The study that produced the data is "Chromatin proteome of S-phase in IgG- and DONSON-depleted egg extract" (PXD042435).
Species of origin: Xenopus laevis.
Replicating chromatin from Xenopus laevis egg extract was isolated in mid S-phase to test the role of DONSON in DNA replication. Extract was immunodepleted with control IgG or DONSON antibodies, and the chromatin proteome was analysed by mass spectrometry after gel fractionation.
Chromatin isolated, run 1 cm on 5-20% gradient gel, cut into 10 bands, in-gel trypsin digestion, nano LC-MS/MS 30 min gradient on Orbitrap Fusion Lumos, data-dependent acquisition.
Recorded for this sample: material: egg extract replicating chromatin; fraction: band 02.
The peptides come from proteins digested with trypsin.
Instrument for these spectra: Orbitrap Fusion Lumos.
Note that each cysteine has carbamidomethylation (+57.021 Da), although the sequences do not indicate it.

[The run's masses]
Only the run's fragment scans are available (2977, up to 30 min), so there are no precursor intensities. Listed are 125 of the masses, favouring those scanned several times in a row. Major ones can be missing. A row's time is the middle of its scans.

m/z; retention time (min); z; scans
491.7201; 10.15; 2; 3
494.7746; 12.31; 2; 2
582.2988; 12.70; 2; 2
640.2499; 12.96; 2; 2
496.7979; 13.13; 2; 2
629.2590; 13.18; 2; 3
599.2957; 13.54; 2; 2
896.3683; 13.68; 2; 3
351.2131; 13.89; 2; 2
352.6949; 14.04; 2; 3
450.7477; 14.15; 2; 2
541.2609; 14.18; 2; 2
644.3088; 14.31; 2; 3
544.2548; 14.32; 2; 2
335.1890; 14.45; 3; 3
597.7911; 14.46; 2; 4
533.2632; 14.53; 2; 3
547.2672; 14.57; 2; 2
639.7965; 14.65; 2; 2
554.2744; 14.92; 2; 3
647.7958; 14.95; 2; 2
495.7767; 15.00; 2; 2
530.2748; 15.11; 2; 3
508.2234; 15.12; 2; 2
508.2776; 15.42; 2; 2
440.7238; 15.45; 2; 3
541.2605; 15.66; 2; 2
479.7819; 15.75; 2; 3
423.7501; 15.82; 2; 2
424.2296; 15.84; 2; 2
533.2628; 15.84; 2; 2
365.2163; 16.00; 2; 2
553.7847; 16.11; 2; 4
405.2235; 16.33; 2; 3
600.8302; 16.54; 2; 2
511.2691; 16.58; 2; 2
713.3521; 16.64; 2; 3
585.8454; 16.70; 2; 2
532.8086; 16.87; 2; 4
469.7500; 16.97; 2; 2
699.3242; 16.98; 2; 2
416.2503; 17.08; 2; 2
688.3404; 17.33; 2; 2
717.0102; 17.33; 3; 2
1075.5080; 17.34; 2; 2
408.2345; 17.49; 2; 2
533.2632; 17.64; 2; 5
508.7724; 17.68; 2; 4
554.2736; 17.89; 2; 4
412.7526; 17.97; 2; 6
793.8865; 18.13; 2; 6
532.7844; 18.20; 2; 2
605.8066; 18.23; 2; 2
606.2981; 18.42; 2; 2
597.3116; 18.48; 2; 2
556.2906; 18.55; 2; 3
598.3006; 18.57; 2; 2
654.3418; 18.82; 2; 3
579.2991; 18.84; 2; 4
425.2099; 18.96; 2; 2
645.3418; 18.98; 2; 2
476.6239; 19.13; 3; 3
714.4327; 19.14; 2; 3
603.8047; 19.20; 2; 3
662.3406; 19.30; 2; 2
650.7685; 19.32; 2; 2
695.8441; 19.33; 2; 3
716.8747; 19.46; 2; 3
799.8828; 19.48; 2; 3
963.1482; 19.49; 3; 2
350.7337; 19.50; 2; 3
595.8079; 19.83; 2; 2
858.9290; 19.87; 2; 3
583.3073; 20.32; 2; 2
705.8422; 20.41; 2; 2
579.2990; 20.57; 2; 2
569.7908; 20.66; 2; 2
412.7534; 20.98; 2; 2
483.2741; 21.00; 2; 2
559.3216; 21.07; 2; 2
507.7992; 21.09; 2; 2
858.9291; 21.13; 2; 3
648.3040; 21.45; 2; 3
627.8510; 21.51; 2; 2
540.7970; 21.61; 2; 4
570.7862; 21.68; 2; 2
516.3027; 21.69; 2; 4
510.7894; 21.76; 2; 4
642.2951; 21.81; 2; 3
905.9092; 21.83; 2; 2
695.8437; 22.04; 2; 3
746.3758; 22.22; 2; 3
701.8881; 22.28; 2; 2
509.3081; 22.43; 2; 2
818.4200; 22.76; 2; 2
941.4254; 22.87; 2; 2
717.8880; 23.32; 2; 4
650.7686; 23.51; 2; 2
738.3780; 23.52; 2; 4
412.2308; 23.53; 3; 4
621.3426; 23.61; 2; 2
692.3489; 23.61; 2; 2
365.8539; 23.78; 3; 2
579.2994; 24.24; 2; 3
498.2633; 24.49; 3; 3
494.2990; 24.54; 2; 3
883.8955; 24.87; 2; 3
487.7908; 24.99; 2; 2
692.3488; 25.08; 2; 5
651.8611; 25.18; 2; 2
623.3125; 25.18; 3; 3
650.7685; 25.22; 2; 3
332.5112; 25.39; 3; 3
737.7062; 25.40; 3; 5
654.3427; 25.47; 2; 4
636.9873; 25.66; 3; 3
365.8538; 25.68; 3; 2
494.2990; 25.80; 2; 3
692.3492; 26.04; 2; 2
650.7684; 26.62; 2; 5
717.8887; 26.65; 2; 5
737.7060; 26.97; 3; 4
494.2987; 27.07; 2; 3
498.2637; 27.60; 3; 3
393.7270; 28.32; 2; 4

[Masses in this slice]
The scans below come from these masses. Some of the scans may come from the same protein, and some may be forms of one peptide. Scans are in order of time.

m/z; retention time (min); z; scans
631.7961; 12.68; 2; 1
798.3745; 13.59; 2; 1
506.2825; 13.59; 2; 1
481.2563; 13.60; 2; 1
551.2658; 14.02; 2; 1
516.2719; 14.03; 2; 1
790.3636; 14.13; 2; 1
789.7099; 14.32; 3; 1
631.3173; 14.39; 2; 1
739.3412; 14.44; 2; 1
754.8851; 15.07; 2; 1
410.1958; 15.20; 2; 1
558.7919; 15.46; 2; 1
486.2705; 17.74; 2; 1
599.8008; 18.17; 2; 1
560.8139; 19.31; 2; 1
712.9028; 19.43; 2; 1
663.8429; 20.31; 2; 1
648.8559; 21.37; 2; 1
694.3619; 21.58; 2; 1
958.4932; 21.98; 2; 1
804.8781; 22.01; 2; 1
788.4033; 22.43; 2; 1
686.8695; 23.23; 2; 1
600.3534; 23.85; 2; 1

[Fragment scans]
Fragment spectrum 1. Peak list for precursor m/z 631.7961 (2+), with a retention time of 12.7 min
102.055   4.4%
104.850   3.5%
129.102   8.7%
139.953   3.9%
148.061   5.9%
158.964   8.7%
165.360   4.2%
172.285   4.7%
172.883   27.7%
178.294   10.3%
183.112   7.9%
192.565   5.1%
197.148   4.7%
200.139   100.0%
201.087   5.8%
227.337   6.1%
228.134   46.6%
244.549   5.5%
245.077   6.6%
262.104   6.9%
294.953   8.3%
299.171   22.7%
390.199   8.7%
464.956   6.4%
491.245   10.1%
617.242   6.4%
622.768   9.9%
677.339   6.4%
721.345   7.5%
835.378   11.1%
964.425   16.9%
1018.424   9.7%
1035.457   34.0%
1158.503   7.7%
Peak assignments: 148.061 is y1; 262.104 is y2; 390.199 is y3; 491.245 is y4; 835.378 is y7; 964.425 is y8; 1035.457 is y9; 228.134 is b2; 299.171 is b3; 245.077 is y2-NH3; 1018.424 is y9-NH3; 200.139 is a2; 201.087 is int. AE; 102.055 is Imm-E
Putative IDs:
- NLAENTETKNE 99%
From: Zinc finger protein 462 (znf462.L, A0A1L8HYI8)

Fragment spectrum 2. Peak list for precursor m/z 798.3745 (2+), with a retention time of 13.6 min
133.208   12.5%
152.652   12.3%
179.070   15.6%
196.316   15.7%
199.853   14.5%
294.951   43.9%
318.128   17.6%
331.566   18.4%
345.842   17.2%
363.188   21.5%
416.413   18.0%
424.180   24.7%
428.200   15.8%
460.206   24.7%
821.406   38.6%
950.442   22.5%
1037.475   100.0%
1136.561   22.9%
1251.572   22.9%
Peak assignments: 363.188 is y3; 821.406 is y8; 950.442 is y9; 1037.475 is y10; 1251.572 is y12; 460.206 is b5; 318.128 is int. TTD
Putative IDs:
- AATTDVSEGNTSVSEK 90%
From: Marker of proliferation Ki-67 S homeolog (mki67.S, Q08BU2)

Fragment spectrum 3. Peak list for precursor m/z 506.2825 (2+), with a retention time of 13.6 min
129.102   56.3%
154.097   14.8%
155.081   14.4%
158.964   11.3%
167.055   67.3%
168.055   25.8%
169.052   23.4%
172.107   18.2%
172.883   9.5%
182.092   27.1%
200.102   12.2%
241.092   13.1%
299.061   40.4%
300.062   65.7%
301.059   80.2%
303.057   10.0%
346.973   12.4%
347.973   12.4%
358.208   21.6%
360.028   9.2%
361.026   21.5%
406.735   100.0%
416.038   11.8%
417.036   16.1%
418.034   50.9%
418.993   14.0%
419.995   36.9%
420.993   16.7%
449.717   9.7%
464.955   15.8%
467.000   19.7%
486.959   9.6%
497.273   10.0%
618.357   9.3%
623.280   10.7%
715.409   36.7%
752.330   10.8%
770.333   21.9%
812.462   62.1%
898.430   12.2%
Peak assignments: 618.357 is y6; 715.409 is y7; 358.208 is y7 2+; 812.462 is y8; 406.735 is y8 2+; 200.102 is b2; 182.092 is b2-H2O; 172.107 is a2; 497.273 is precursor-H2O 2+
Putative IDs:
- QAPPTAATVR 90%
From: Zinc finger protein 462 (znf462.L, A0A1L8HYI8)

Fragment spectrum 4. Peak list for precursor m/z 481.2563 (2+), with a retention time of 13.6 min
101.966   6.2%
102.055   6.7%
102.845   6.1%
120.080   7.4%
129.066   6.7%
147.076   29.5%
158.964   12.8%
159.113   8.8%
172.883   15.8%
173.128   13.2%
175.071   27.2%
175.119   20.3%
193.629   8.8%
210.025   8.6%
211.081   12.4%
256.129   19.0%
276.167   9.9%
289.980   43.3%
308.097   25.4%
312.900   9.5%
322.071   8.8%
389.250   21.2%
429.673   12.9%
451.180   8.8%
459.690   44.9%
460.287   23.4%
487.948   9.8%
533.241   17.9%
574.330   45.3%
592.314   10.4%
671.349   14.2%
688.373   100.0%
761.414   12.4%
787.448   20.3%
Peak assignments: 175.119 is y1; 276.167 is y2; 389.250 is y3; 460.287 is y4; 574.330 is y5; 688.373 is y6; 787.448 is y7; 175.071 is b2; 671.349 is y6-NH3; 256.129 is b3-H2O; 147.076 is a2
Putative IDs:
- SSVNNALTR 99%
From: Zinc finger protein 462 (znf462.L, A0A1L8HYI8)

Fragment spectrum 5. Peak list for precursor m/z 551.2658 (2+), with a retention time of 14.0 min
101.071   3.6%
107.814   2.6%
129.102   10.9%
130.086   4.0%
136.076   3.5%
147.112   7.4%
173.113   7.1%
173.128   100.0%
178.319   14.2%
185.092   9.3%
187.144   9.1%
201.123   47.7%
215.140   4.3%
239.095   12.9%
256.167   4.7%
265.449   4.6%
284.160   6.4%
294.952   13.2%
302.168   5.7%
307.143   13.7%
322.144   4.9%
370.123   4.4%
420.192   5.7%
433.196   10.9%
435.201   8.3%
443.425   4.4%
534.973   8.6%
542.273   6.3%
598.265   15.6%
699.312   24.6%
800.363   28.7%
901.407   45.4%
Peak assignments: 147.112 is y1; 307.143 is y2; 435.201 is y3; 598.265 is y4; 699.312 is y5; 800.363 is y6; 901.407 is y7; 201.123 is b2; 302.168 is b3; 129.102 is y1-H2O; 130.086 is y1-NH3; 284.160 is b3-H2O; 173.128 is a2; 187.144 is int. LT-CO; 215.140 is int. LT; 101.071 is Imm-Q; 136.076 is Imm-Y
Putative IDs:
- SLTTTYQCK 99%
From: Zinc finger protein 462 (znf462.L, A0A1L8HYI8)

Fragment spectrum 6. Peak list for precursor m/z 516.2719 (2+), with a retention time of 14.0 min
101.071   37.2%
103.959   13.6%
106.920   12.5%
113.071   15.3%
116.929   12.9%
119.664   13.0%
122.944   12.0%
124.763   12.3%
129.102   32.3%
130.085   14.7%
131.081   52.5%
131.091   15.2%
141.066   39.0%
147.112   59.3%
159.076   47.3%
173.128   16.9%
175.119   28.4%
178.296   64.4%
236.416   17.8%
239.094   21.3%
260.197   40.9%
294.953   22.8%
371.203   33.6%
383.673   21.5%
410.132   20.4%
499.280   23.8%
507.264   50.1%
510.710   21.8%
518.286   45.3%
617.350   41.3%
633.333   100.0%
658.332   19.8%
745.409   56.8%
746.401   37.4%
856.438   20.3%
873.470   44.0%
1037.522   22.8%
Peak assignments: 147.112 is y1; 260.197 is y2; 518.286 is y4; 617.350 is y5; 745.409 is y6; 873.470 is y7; 159.076 is b2; 129.102 is y1-H2O; 130.085 is y1-NH3; 856.438 is y7-NH3; 141.066 is b2-H2O; 131.081 is a2; 507.264 is precursor-H2O 2+; 101.071 is Imm-Q
Putative IDs:
- GTQQVEELK 99%
From: Marker of proliferation Ki-67 S homeolog (mki67.S, Q08BU2)

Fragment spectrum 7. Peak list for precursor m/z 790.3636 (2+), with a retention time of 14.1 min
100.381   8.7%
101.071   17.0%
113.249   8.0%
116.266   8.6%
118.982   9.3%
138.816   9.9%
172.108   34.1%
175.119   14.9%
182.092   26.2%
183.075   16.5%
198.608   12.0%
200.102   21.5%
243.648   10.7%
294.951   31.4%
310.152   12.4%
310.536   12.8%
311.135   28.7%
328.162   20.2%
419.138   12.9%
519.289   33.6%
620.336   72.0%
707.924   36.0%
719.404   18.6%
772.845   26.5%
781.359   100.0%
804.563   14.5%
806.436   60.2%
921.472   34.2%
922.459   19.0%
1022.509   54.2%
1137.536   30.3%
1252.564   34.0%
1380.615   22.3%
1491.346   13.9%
Peak assignments: 175.119 is y1; 519.289 is y5; 620.336 is y6; 719.404 is y7; 806.436 is y8; 1022.509 is y10; 1137.536 is y11; 1252.564 is y12; 1380.615 is y13; 200.102 is b2; 328.162 is b3; 182.092 is b2-H2O; 183.075 is b2-NH3; 310.152 is b3-H2O; 311.135 is b3-NH3; 101.071 is a1; 172.108 is a2; 781.359 is precursor-H2O 2+; 419.138 is int. DTDS
Putative IDs:
- QAQDDTDSVTSGTVR 99%
From: Zinc finger protein 462 (znf462.L, A0A1L8HYI8)

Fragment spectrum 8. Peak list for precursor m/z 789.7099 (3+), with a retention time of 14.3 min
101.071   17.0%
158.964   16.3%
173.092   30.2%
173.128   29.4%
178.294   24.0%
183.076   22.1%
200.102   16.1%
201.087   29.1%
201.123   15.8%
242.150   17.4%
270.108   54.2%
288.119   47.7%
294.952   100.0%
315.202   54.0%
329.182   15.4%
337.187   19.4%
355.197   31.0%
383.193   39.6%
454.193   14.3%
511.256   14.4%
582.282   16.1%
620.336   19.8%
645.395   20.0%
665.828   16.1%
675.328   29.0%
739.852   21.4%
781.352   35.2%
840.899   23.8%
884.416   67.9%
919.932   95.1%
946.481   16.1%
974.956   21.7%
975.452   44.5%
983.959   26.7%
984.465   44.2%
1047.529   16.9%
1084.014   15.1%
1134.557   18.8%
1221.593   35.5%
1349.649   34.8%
Peak assignments: 315.202 is y3; 645.395 is y6; 946.481 is y9; 1047.529 is y10; 1134.557 is y11; 1221.593 is y12; 1349.649 is y14; 675.328 is y14 2+; 739.852 is y15 2+; 840.899 is y17 2+; 884.416 is y18 2+; 919.932 is y19 2+; 983.959 is y20 2+; 1084.014 is y22 2+; 201.087 is b2; 288.119 is b3; 201.123 is y2-NH3; 974.956 is y20-H2O 2+; 975.452 is y20-NH3 2+; 183.076 is b2-H2O; 270.108 is b3-H2O; 383.193 is b4-H2O; 511.256 is b5-H2O; 582.282 is b6-H2O; 173.092 is a2; 200.102 is int. QA; 242.150 is int. LQ; 329.182 is int. SLQ; 101.071 is Imm-Q; 984.465 is y20 2+ iso1
Putative IDs:
- EASLQASTTEGASSTDADKTTPAK 99%
From: Marker of proliferation Ki-67 S homeolog (mki67.S, Q08BU2)

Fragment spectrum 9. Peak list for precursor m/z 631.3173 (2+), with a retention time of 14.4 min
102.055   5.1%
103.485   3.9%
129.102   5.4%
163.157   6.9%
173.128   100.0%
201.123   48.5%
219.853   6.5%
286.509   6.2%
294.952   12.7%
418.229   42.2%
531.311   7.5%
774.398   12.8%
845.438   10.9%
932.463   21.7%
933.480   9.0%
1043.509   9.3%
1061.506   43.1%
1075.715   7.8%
Peak assignments: 418.229 is y4; 531.311 is y5; 774.398 is y7; 845.438 is y8; 932.463 is y9; 1061.506 is y10; 201.123 is b2; 129.102 is y1-H2O; 1043.509 is y10-H2O; 173.128 is a2; 102.055 is Imm-E
Putative IDs:
- TVESAENLPSSK 99%
From: Marker of proliferation Ki-67 S homeolog (mki67.S, Q08BU2)

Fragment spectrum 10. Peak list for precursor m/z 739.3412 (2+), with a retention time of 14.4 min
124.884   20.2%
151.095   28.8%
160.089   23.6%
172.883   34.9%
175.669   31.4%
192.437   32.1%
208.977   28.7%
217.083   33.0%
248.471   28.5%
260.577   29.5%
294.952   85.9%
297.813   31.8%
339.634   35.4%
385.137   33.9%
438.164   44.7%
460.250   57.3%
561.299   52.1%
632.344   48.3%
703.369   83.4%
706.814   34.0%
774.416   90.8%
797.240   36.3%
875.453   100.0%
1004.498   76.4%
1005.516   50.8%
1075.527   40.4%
Peak assignments: 460.250 is y4; 561.299 is y5; 632.344 is y6; 703.369 is y7; 774.416 is y8; 875.453 is y9; 1004.498 is y10; 1075.527 is y11; 385.137 is b4-H2O; 217.083 is int. SE
Putative IDs:
- EGSEAETAAATGEVR 99%
From: DNA-dependent protein kinase catalytic subunit (prkdc, Q9DEI1)

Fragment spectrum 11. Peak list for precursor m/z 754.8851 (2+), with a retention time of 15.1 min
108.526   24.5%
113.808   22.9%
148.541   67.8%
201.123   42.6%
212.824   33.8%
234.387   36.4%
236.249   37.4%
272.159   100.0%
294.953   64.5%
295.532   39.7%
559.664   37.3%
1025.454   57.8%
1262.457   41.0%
Peak assignments: 1025.454 is y9; 201.123 is b2; 272.159 is b3
Putative IDs:
- SLALVASDKNEM[+15.9949]SK 60%
- another sequence or form 40%
From: Marker of proliferation Ki-67 S homeolog (mki67.S, Q08BU2), if the peptide is right

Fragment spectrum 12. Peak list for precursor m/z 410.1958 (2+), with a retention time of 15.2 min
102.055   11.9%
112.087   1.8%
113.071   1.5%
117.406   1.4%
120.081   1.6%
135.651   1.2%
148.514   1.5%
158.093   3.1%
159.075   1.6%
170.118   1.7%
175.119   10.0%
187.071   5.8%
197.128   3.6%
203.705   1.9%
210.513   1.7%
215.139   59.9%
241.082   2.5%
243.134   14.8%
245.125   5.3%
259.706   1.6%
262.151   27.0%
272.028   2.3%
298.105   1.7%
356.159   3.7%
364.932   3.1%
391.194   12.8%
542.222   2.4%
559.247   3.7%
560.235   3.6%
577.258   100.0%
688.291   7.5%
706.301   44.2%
Peak assignments: 175.119 is y1; 262.151 is y2; 391.194 is y3; 577.258 is y5; 706.301 is y6; 243.134 is b2; 158.093 is y1-NH3; 245.125 is y2-NH3; 559.247 is y5-H2O; 560.235 is y5-NH3; 688.291 is y6-H2O; 215.139 is a2; 159.075 is int. EG-CO; 187.071 is int. EG; 102.055 is Imm-E; 112.087 is Imm-R-NH3
Putative IDs:
- LEEGESR 99%
From: Lamin-A (lmna, P11048)

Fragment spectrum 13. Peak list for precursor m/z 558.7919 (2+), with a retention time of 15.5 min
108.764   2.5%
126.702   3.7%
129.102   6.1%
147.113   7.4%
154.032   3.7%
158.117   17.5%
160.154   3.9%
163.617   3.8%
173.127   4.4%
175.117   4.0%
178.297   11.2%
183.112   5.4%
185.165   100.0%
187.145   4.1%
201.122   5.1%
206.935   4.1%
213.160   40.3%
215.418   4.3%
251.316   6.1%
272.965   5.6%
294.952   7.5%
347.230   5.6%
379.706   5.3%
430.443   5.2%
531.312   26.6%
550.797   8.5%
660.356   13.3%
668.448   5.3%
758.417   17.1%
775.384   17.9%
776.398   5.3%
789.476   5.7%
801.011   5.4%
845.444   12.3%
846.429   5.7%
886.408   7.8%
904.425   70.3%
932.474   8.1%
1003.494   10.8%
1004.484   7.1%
Peak assignments: 147.113 is y1; 347.230 is y3; 531.312 is y5; 660.356 is y6; 775.384 is y7; 904.425 is y8; 1003.494 is y9; 213.160 is b2; 129.102 is y1-H2O; 886.408 is y8-H2O; 185.165 is a2; 173.127 is int. SI-CO; 183.112 is int. SI-H2O; 201.122 is int. SI
Putative IDs:
- LVEDEPSSIK 99%
From: Marker of proliferation Ki-67 S homeolog (mki67.S, Q08BU2)

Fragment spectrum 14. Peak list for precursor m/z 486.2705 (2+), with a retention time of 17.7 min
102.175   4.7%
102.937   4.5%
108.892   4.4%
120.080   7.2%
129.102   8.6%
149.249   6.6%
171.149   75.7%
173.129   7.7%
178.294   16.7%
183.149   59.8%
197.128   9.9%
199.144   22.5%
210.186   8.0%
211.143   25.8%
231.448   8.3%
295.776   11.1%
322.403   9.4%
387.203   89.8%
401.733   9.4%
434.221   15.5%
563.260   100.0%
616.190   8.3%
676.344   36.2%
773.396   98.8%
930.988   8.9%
Peak assignments: 434.221 is y3; 563.260 is y4; 676.344 is y5; 773.396 is y6; 387.203 is y6 2+; 199.144 is b2; 171.149 is a2; 183.149 is int. PI-CO; 197.128 is int. VP; 211.143 is int. PI
Putative IDs:
- VVPIEVCR 99%
From: Zinc finger protein 462 (znf462.L, A0A1L8HYI8)

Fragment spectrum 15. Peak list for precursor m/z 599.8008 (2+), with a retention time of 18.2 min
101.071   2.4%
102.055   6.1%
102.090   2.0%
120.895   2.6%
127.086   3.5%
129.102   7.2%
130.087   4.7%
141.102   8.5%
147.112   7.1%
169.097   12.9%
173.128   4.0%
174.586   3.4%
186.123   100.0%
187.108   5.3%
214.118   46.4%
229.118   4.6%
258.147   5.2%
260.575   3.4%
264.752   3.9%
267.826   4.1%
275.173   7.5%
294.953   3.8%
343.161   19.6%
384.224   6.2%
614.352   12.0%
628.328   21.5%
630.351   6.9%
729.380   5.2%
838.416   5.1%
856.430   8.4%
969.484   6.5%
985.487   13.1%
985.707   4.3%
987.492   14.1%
Peak assignments: none made
Putative IDs: not identified

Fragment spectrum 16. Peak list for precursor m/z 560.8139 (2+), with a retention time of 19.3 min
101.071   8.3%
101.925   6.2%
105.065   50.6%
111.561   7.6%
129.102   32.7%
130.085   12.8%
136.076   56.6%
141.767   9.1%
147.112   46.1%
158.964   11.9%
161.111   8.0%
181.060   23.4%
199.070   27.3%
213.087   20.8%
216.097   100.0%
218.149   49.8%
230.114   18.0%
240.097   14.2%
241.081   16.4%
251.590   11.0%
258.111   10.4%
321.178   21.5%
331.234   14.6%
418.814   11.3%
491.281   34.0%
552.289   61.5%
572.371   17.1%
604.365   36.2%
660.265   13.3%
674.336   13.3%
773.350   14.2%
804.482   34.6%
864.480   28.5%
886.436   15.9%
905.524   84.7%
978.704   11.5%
Peak assignments: 147.112 is y1; 321.178 is y3; 491.281 is y5; 604.365 is y6; 804.482 is y8; 905.524 is y9; 216.097 is b2; 129.102 is y1-H2O; 130.085 is y1-NH3; 199.070 is b2-NH3; 230.114 is int. QT; 101.071 is Imm-Q
Putative IDs:
- SQTSILGLSSK 99%
From: Zinc finger protein 462 (znf462.L, A0A1L8HYI8)

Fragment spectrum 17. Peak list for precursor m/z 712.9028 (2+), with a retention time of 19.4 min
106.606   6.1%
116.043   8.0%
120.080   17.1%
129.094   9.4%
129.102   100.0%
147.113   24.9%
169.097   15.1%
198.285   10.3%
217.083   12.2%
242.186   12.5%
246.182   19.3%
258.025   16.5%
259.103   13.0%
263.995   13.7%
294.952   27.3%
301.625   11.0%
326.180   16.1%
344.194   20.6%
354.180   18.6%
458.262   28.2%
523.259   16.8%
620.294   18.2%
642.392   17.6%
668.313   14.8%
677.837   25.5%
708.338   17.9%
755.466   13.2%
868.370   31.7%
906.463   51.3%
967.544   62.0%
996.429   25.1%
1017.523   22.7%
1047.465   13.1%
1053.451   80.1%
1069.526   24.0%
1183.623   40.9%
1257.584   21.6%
Peak assignments: 147.113 is y1; 246.182 is y2; 755.466 is y7; 967.544 is y9; 1183.623 is y11; 242.186 is b2; 458.262 is b4; 129.102 is y1-H2O
Putative IDs:
- KITDPDLPVAEVK 99%
From: Marker of proliferation Ki-67 S homeolog (mki67.S, Q08BU2)

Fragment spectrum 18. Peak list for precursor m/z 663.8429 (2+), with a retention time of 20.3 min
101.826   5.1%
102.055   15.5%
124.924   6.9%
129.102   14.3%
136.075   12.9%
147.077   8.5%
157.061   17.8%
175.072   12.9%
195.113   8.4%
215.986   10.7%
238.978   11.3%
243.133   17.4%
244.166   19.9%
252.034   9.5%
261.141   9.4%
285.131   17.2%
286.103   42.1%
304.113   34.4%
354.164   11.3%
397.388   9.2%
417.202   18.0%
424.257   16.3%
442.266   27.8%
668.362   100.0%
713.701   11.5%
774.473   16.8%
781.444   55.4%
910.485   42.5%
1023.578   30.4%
Peak assignments: 244.166 is y2; 442.266 is y4; 668.362 is y6; 781.444 is y7; 910.485 is y8; 1023.578 is y9; 175.072 is b2; 304.113 is b3; 417.202 is b4; 129.102 is y1-H2O; 424.257 is y4-H2O; 157.061 is b2-H2O; 286.103 is b3-H2O; 147.077 is a2; 243.133 is int. EL; 102.055 is Imm-E
Putative IDs:
- SSELELPEPTPK 99%
From: Marker of proliferation Ki-67 S homeolog (mki67.S, Q08BU2)

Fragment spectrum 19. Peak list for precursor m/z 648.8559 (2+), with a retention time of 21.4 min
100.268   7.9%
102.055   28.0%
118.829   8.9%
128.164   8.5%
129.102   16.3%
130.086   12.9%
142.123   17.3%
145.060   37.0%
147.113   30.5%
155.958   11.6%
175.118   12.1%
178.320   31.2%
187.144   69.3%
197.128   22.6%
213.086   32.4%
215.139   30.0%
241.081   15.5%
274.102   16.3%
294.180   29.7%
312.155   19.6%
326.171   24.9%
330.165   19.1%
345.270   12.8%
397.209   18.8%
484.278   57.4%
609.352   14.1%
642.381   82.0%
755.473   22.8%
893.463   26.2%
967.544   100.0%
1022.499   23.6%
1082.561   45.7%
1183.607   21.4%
Relative to scan 17, the neutral mass is about 128.09 Da lighter. The peaks in common include scan 17's y1, y7, y9 and y11. Shifted by that mass: scan 17's b4 to 330.165 (b3 here).
Peak assignments: 147.113 is y1; 642.381 is y6; 755.473 is y7; 967.544 is y9; 484.278 is y9 2+; 1082.561 is y10; 1183.607 is y11; 215.139 is b2; 330.165 is b3; 129.102 is y1-H2O; 130.086 is y1-NH3; 197.128 is b2-H2O; 312.155 is b3-H2O; 187.144 is a2; 213.086 is int. DP; 326.171 is int. PDL; 397.209 is int. PVAE; 102.055 is Imm-E
Putative IDs:
- ITDPDLPVAEVK 99%
From: Marker of proliferation Ki-67 S homeolog (mki67.S, Q08BU2)

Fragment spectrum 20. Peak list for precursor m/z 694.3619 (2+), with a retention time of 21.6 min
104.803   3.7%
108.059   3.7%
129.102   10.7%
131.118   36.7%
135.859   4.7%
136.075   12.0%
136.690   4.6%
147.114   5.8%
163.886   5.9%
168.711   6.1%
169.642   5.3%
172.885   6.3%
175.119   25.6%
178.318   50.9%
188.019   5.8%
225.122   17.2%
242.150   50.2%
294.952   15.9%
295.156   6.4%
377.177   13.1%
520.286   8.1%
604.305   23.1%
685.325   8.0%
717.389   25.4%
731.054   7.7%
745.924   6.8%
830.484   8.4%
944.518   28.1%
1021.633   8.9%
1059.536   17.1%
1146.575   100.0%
Peak assignments: 175.119 is y1; 377.177 is y3; 604.305 is y5; 717.389 is y6; 944.518 is y9; 1059.536 is y10; 1146.575 is y11; 242.150 is b2; 225.122 is b2-NH3
Putative IDs:
- LQSDGGILNLSDR 99%
From: Zinc finger protein 462 (znf462.L, A0A1L8HYI8)

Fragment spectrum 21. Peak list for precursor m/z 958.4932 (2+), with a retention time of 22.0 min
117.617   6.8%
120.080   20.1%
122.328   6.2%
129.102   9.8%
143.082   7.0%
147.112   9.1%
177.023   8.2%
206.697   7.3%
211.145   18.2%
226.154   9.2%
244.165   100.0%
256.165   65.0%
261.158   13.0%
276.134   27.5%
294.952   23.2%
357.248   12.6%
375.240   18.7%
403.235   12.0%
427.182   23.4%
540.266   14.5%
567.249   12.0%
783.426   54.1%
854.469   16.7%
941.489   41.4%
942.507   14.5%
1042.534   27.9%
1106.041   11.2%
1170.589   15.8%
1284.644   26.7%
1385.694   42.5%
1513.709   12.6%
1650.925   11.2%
Peak assignments: 147.112 is y1; 244.165 is y2; 357.248 is y3; 783.426 is y7; 854.469 is y8; 941.489 is y9; 1042.534 is y10; 1170.589 is y11; 1284.644 is y12; 1385.694 is y13; 143.082 is b2; 256.165 is b3; 403.235 is b4; 129.102 is y1-H2O; 226.154 is y2-H2O; 375.240 is a4; 211.145 is int. LP; 261.158 is int. LF; 276.134 is int. FQ; 427.182 is int. APEE; 540.266 is int. PEEAL; 120.080 is Imm-F
Putative IDs:
- AALFQTNQTSAPEEALPK 99%
From: Marker of proliferation Ki-67 S homeolog (mki67.S, Q08BU2)

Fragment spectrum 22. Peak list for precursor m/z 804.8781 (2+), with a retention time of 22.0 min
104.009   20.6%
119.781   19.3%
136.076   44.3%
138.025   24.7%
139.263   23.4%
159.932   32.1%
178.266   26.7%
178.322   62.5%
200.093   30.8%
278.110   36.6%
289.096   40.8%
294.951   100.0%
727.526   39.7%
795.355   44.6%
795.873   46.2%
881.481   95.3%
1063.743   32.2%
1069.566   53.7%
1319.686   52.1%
Peak assignments: none made
Putative IDs: none found

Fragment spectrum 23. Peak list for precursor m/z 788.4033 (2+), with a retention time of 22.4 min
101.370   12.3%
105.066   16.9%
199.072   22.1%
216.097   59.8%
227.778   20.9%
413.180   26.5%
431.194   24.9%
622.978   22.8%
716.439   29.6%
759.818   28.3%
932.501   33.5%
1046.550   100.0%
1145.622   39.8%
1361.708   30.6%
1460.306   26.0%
Peak assignments: 716.439 is y6; 932.501 is y8; 1046.550 is y9; 1145.622 is y10; 216.097 is b2; 431.194 is b4; 199.072 is b2-NH3; 413.180 is b4-H2O
Putative IDs:
- SQNTVNTDLDILSR 90%
From: Zinc finger protein 292 isoform X1 (znf292.S, A0A1L8G393)

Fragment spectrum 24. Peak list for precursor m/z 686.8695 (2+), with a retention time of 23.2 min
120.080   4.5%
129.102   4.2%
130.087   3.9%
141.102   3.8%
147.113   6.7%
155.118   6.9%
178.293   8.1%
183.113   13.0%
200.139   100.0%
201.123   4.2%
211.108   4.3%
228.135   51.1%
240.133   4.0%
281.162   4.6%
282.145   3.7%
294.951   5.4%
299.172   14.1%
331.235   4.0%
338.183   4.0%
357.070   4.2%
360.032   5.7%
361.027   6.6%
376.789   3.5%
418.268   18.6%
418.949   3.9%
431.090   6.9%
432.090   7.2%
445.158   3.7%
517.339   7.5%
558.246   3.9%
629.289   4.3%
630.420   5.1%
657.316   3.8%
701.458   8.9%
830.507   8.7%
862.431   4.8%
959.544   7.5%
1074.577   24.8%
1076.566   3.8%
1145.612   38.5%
Peak assignments: 147.113 is y1; 331.235 is y3; 418.268 is y4; 517.339 is y5; 630.420 is y6; 701.458 is y7; 830.507 is y8; 959.544 is y9; 1074.577 is y10; 1145.612 is y11; 228.135 is b2; 299.172 is b3; 129.102 is y1-H2O; 130.087 is y1-NH3; 211.108 is b2-NH3; 281.162 is b3-H2O; 282.145 is b3-NH3; 200.139 is a2; 445.158 is int. ADEE
Putative IDs:
- NLADEEALVSAIK 99%
From: Marker of proliferation Ki-67 S homeolog (mki67.S, Q08BU2)

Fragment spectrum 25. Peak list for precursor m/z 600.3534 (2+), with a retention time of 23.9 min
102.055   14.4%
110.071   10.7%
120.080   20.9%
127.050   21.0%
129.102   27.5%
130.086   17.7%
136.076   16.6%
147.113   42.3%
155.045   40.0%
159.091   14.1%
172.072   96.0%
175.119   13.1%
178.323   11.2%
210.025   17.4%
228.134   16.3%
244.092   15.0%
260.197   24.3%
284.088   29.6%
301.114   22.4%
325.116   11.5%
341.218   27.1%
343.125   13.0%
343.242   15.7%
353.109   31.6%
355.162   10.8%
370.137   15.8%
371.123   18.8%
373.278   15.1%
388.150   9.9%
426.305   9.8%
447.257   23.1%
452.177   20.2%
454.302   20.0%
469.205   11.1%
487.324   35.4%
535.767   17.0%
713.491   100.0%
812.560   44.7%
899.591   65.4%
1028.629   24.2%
Peak assignments: 147.113 is y1; 260.197 is y2; 373.278 is y3; 487.324 is y4; 713.491 is y6; 812.560 is y7; 899.591 is y8; 1028.629 is y9; 172.072 is b2; 301.114 is b3; 388.150 is b4; 129.102 is y1-H2O; 130.086 is y1-NH3; 155.045 is b2-NH3; 284.088 is b3-NH3; 370.137 is b4-H2O; 371.123 is b4-NH3; 469.205 is b5-H2O; 228.134 is int. LN; 244.092 is int. NE; 341.218 is int. LLN; 454.302 is int. LLNI; 102.055 is Imm-E
Putative IDs:
- GNESVLLNIIK 99%
From: Zinc finger protein 462 (znf462.L, A0A1L8HYI8)

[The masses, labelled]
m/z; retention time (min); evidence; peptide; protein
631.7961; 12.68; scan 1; NLAENTETKNE; znf462.L
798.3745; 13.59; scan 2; AATTDVSEGNTSVSEK; mki67.S
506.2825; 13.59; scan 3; QAPPTAATVR; znf462.L
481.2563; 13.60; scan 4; SSVNNALTR; znf462.L
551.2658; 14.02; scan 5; SLTTTYQCK; znf462.L
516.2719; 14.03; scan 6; GTQQVEELK; mki67.S
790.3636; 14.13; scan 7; QAQDDTDSVTSGTVR; znf462.L
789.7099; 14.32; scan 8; EASLQASTTEGASSTDADKTTPAK; mki67.S
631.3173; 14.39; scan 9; TVESAENLPSSK; mki67.S
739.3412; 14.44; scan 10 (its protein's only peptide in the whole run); EGSEAETAAATGEVR; prkdc (rests on one peptide)
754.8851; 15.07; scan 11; SLALVASDKNEM[+15.9949]SK (uncertain); mki67.S, if the peptide is right
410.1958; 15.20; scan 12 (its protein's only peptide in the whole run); LEEGESR; lmna (rests on one peptide)
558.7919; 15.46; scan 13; LVEDEPSSIK; mki67.S
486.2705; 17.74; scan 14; VVPIEVCR; znf462.L
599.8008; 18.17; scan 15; not assigned; -
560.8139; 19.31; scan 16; SQTSILGLSSK; znf462.L
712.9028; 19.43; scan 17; KITDPDLPVAEVK; mki67.S
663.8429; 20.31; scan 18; SSELELPEPTPK; mki67.S
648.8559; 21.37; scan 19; ITDPDLPVAEVK; mki67.S
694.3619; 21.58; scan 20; LQSDGGILNLSDR; znf462.L
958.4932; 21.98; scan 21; AALFQTNQTSAPEEALPK; mki67.S
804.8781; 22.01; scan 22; not assigned; -
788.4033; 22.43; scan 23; SQNTVNTDLDILSR; znf292.S
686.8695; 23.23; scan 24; NLADEEALVSAIK; mki67.S
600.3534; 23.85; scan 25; GNESVLLNIIK; znf462.L

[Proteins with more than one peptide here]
- Scans 1, 3, 4, 5, 7, 14, 16, 20 and 25: 9 peptides of Zinc finger protein 462 (znf462.L, A0A1L8HYI8). These scans cover residues 318-326, 344-356, 571-585, 587-597, 1078-1087, 1321-1331, 1799-1807, 2251-2258 and 2453-2463 of its 2463 residues.
- Scans 2, 6, 8, 9, 13, 17, 18, 19, 21 and 24: 10 peptides of Marker of proliferation Ki-67 S homeolog (mki67.S, Q08BU2). These scans cover residues 119-128, 354-365, 1283-1300, 1664-1687, 2125-2133, 2190-2202, 2271-2283, 2357-2368 and 2419-2434 of its 2510 residues. Scan 11 may belong here too.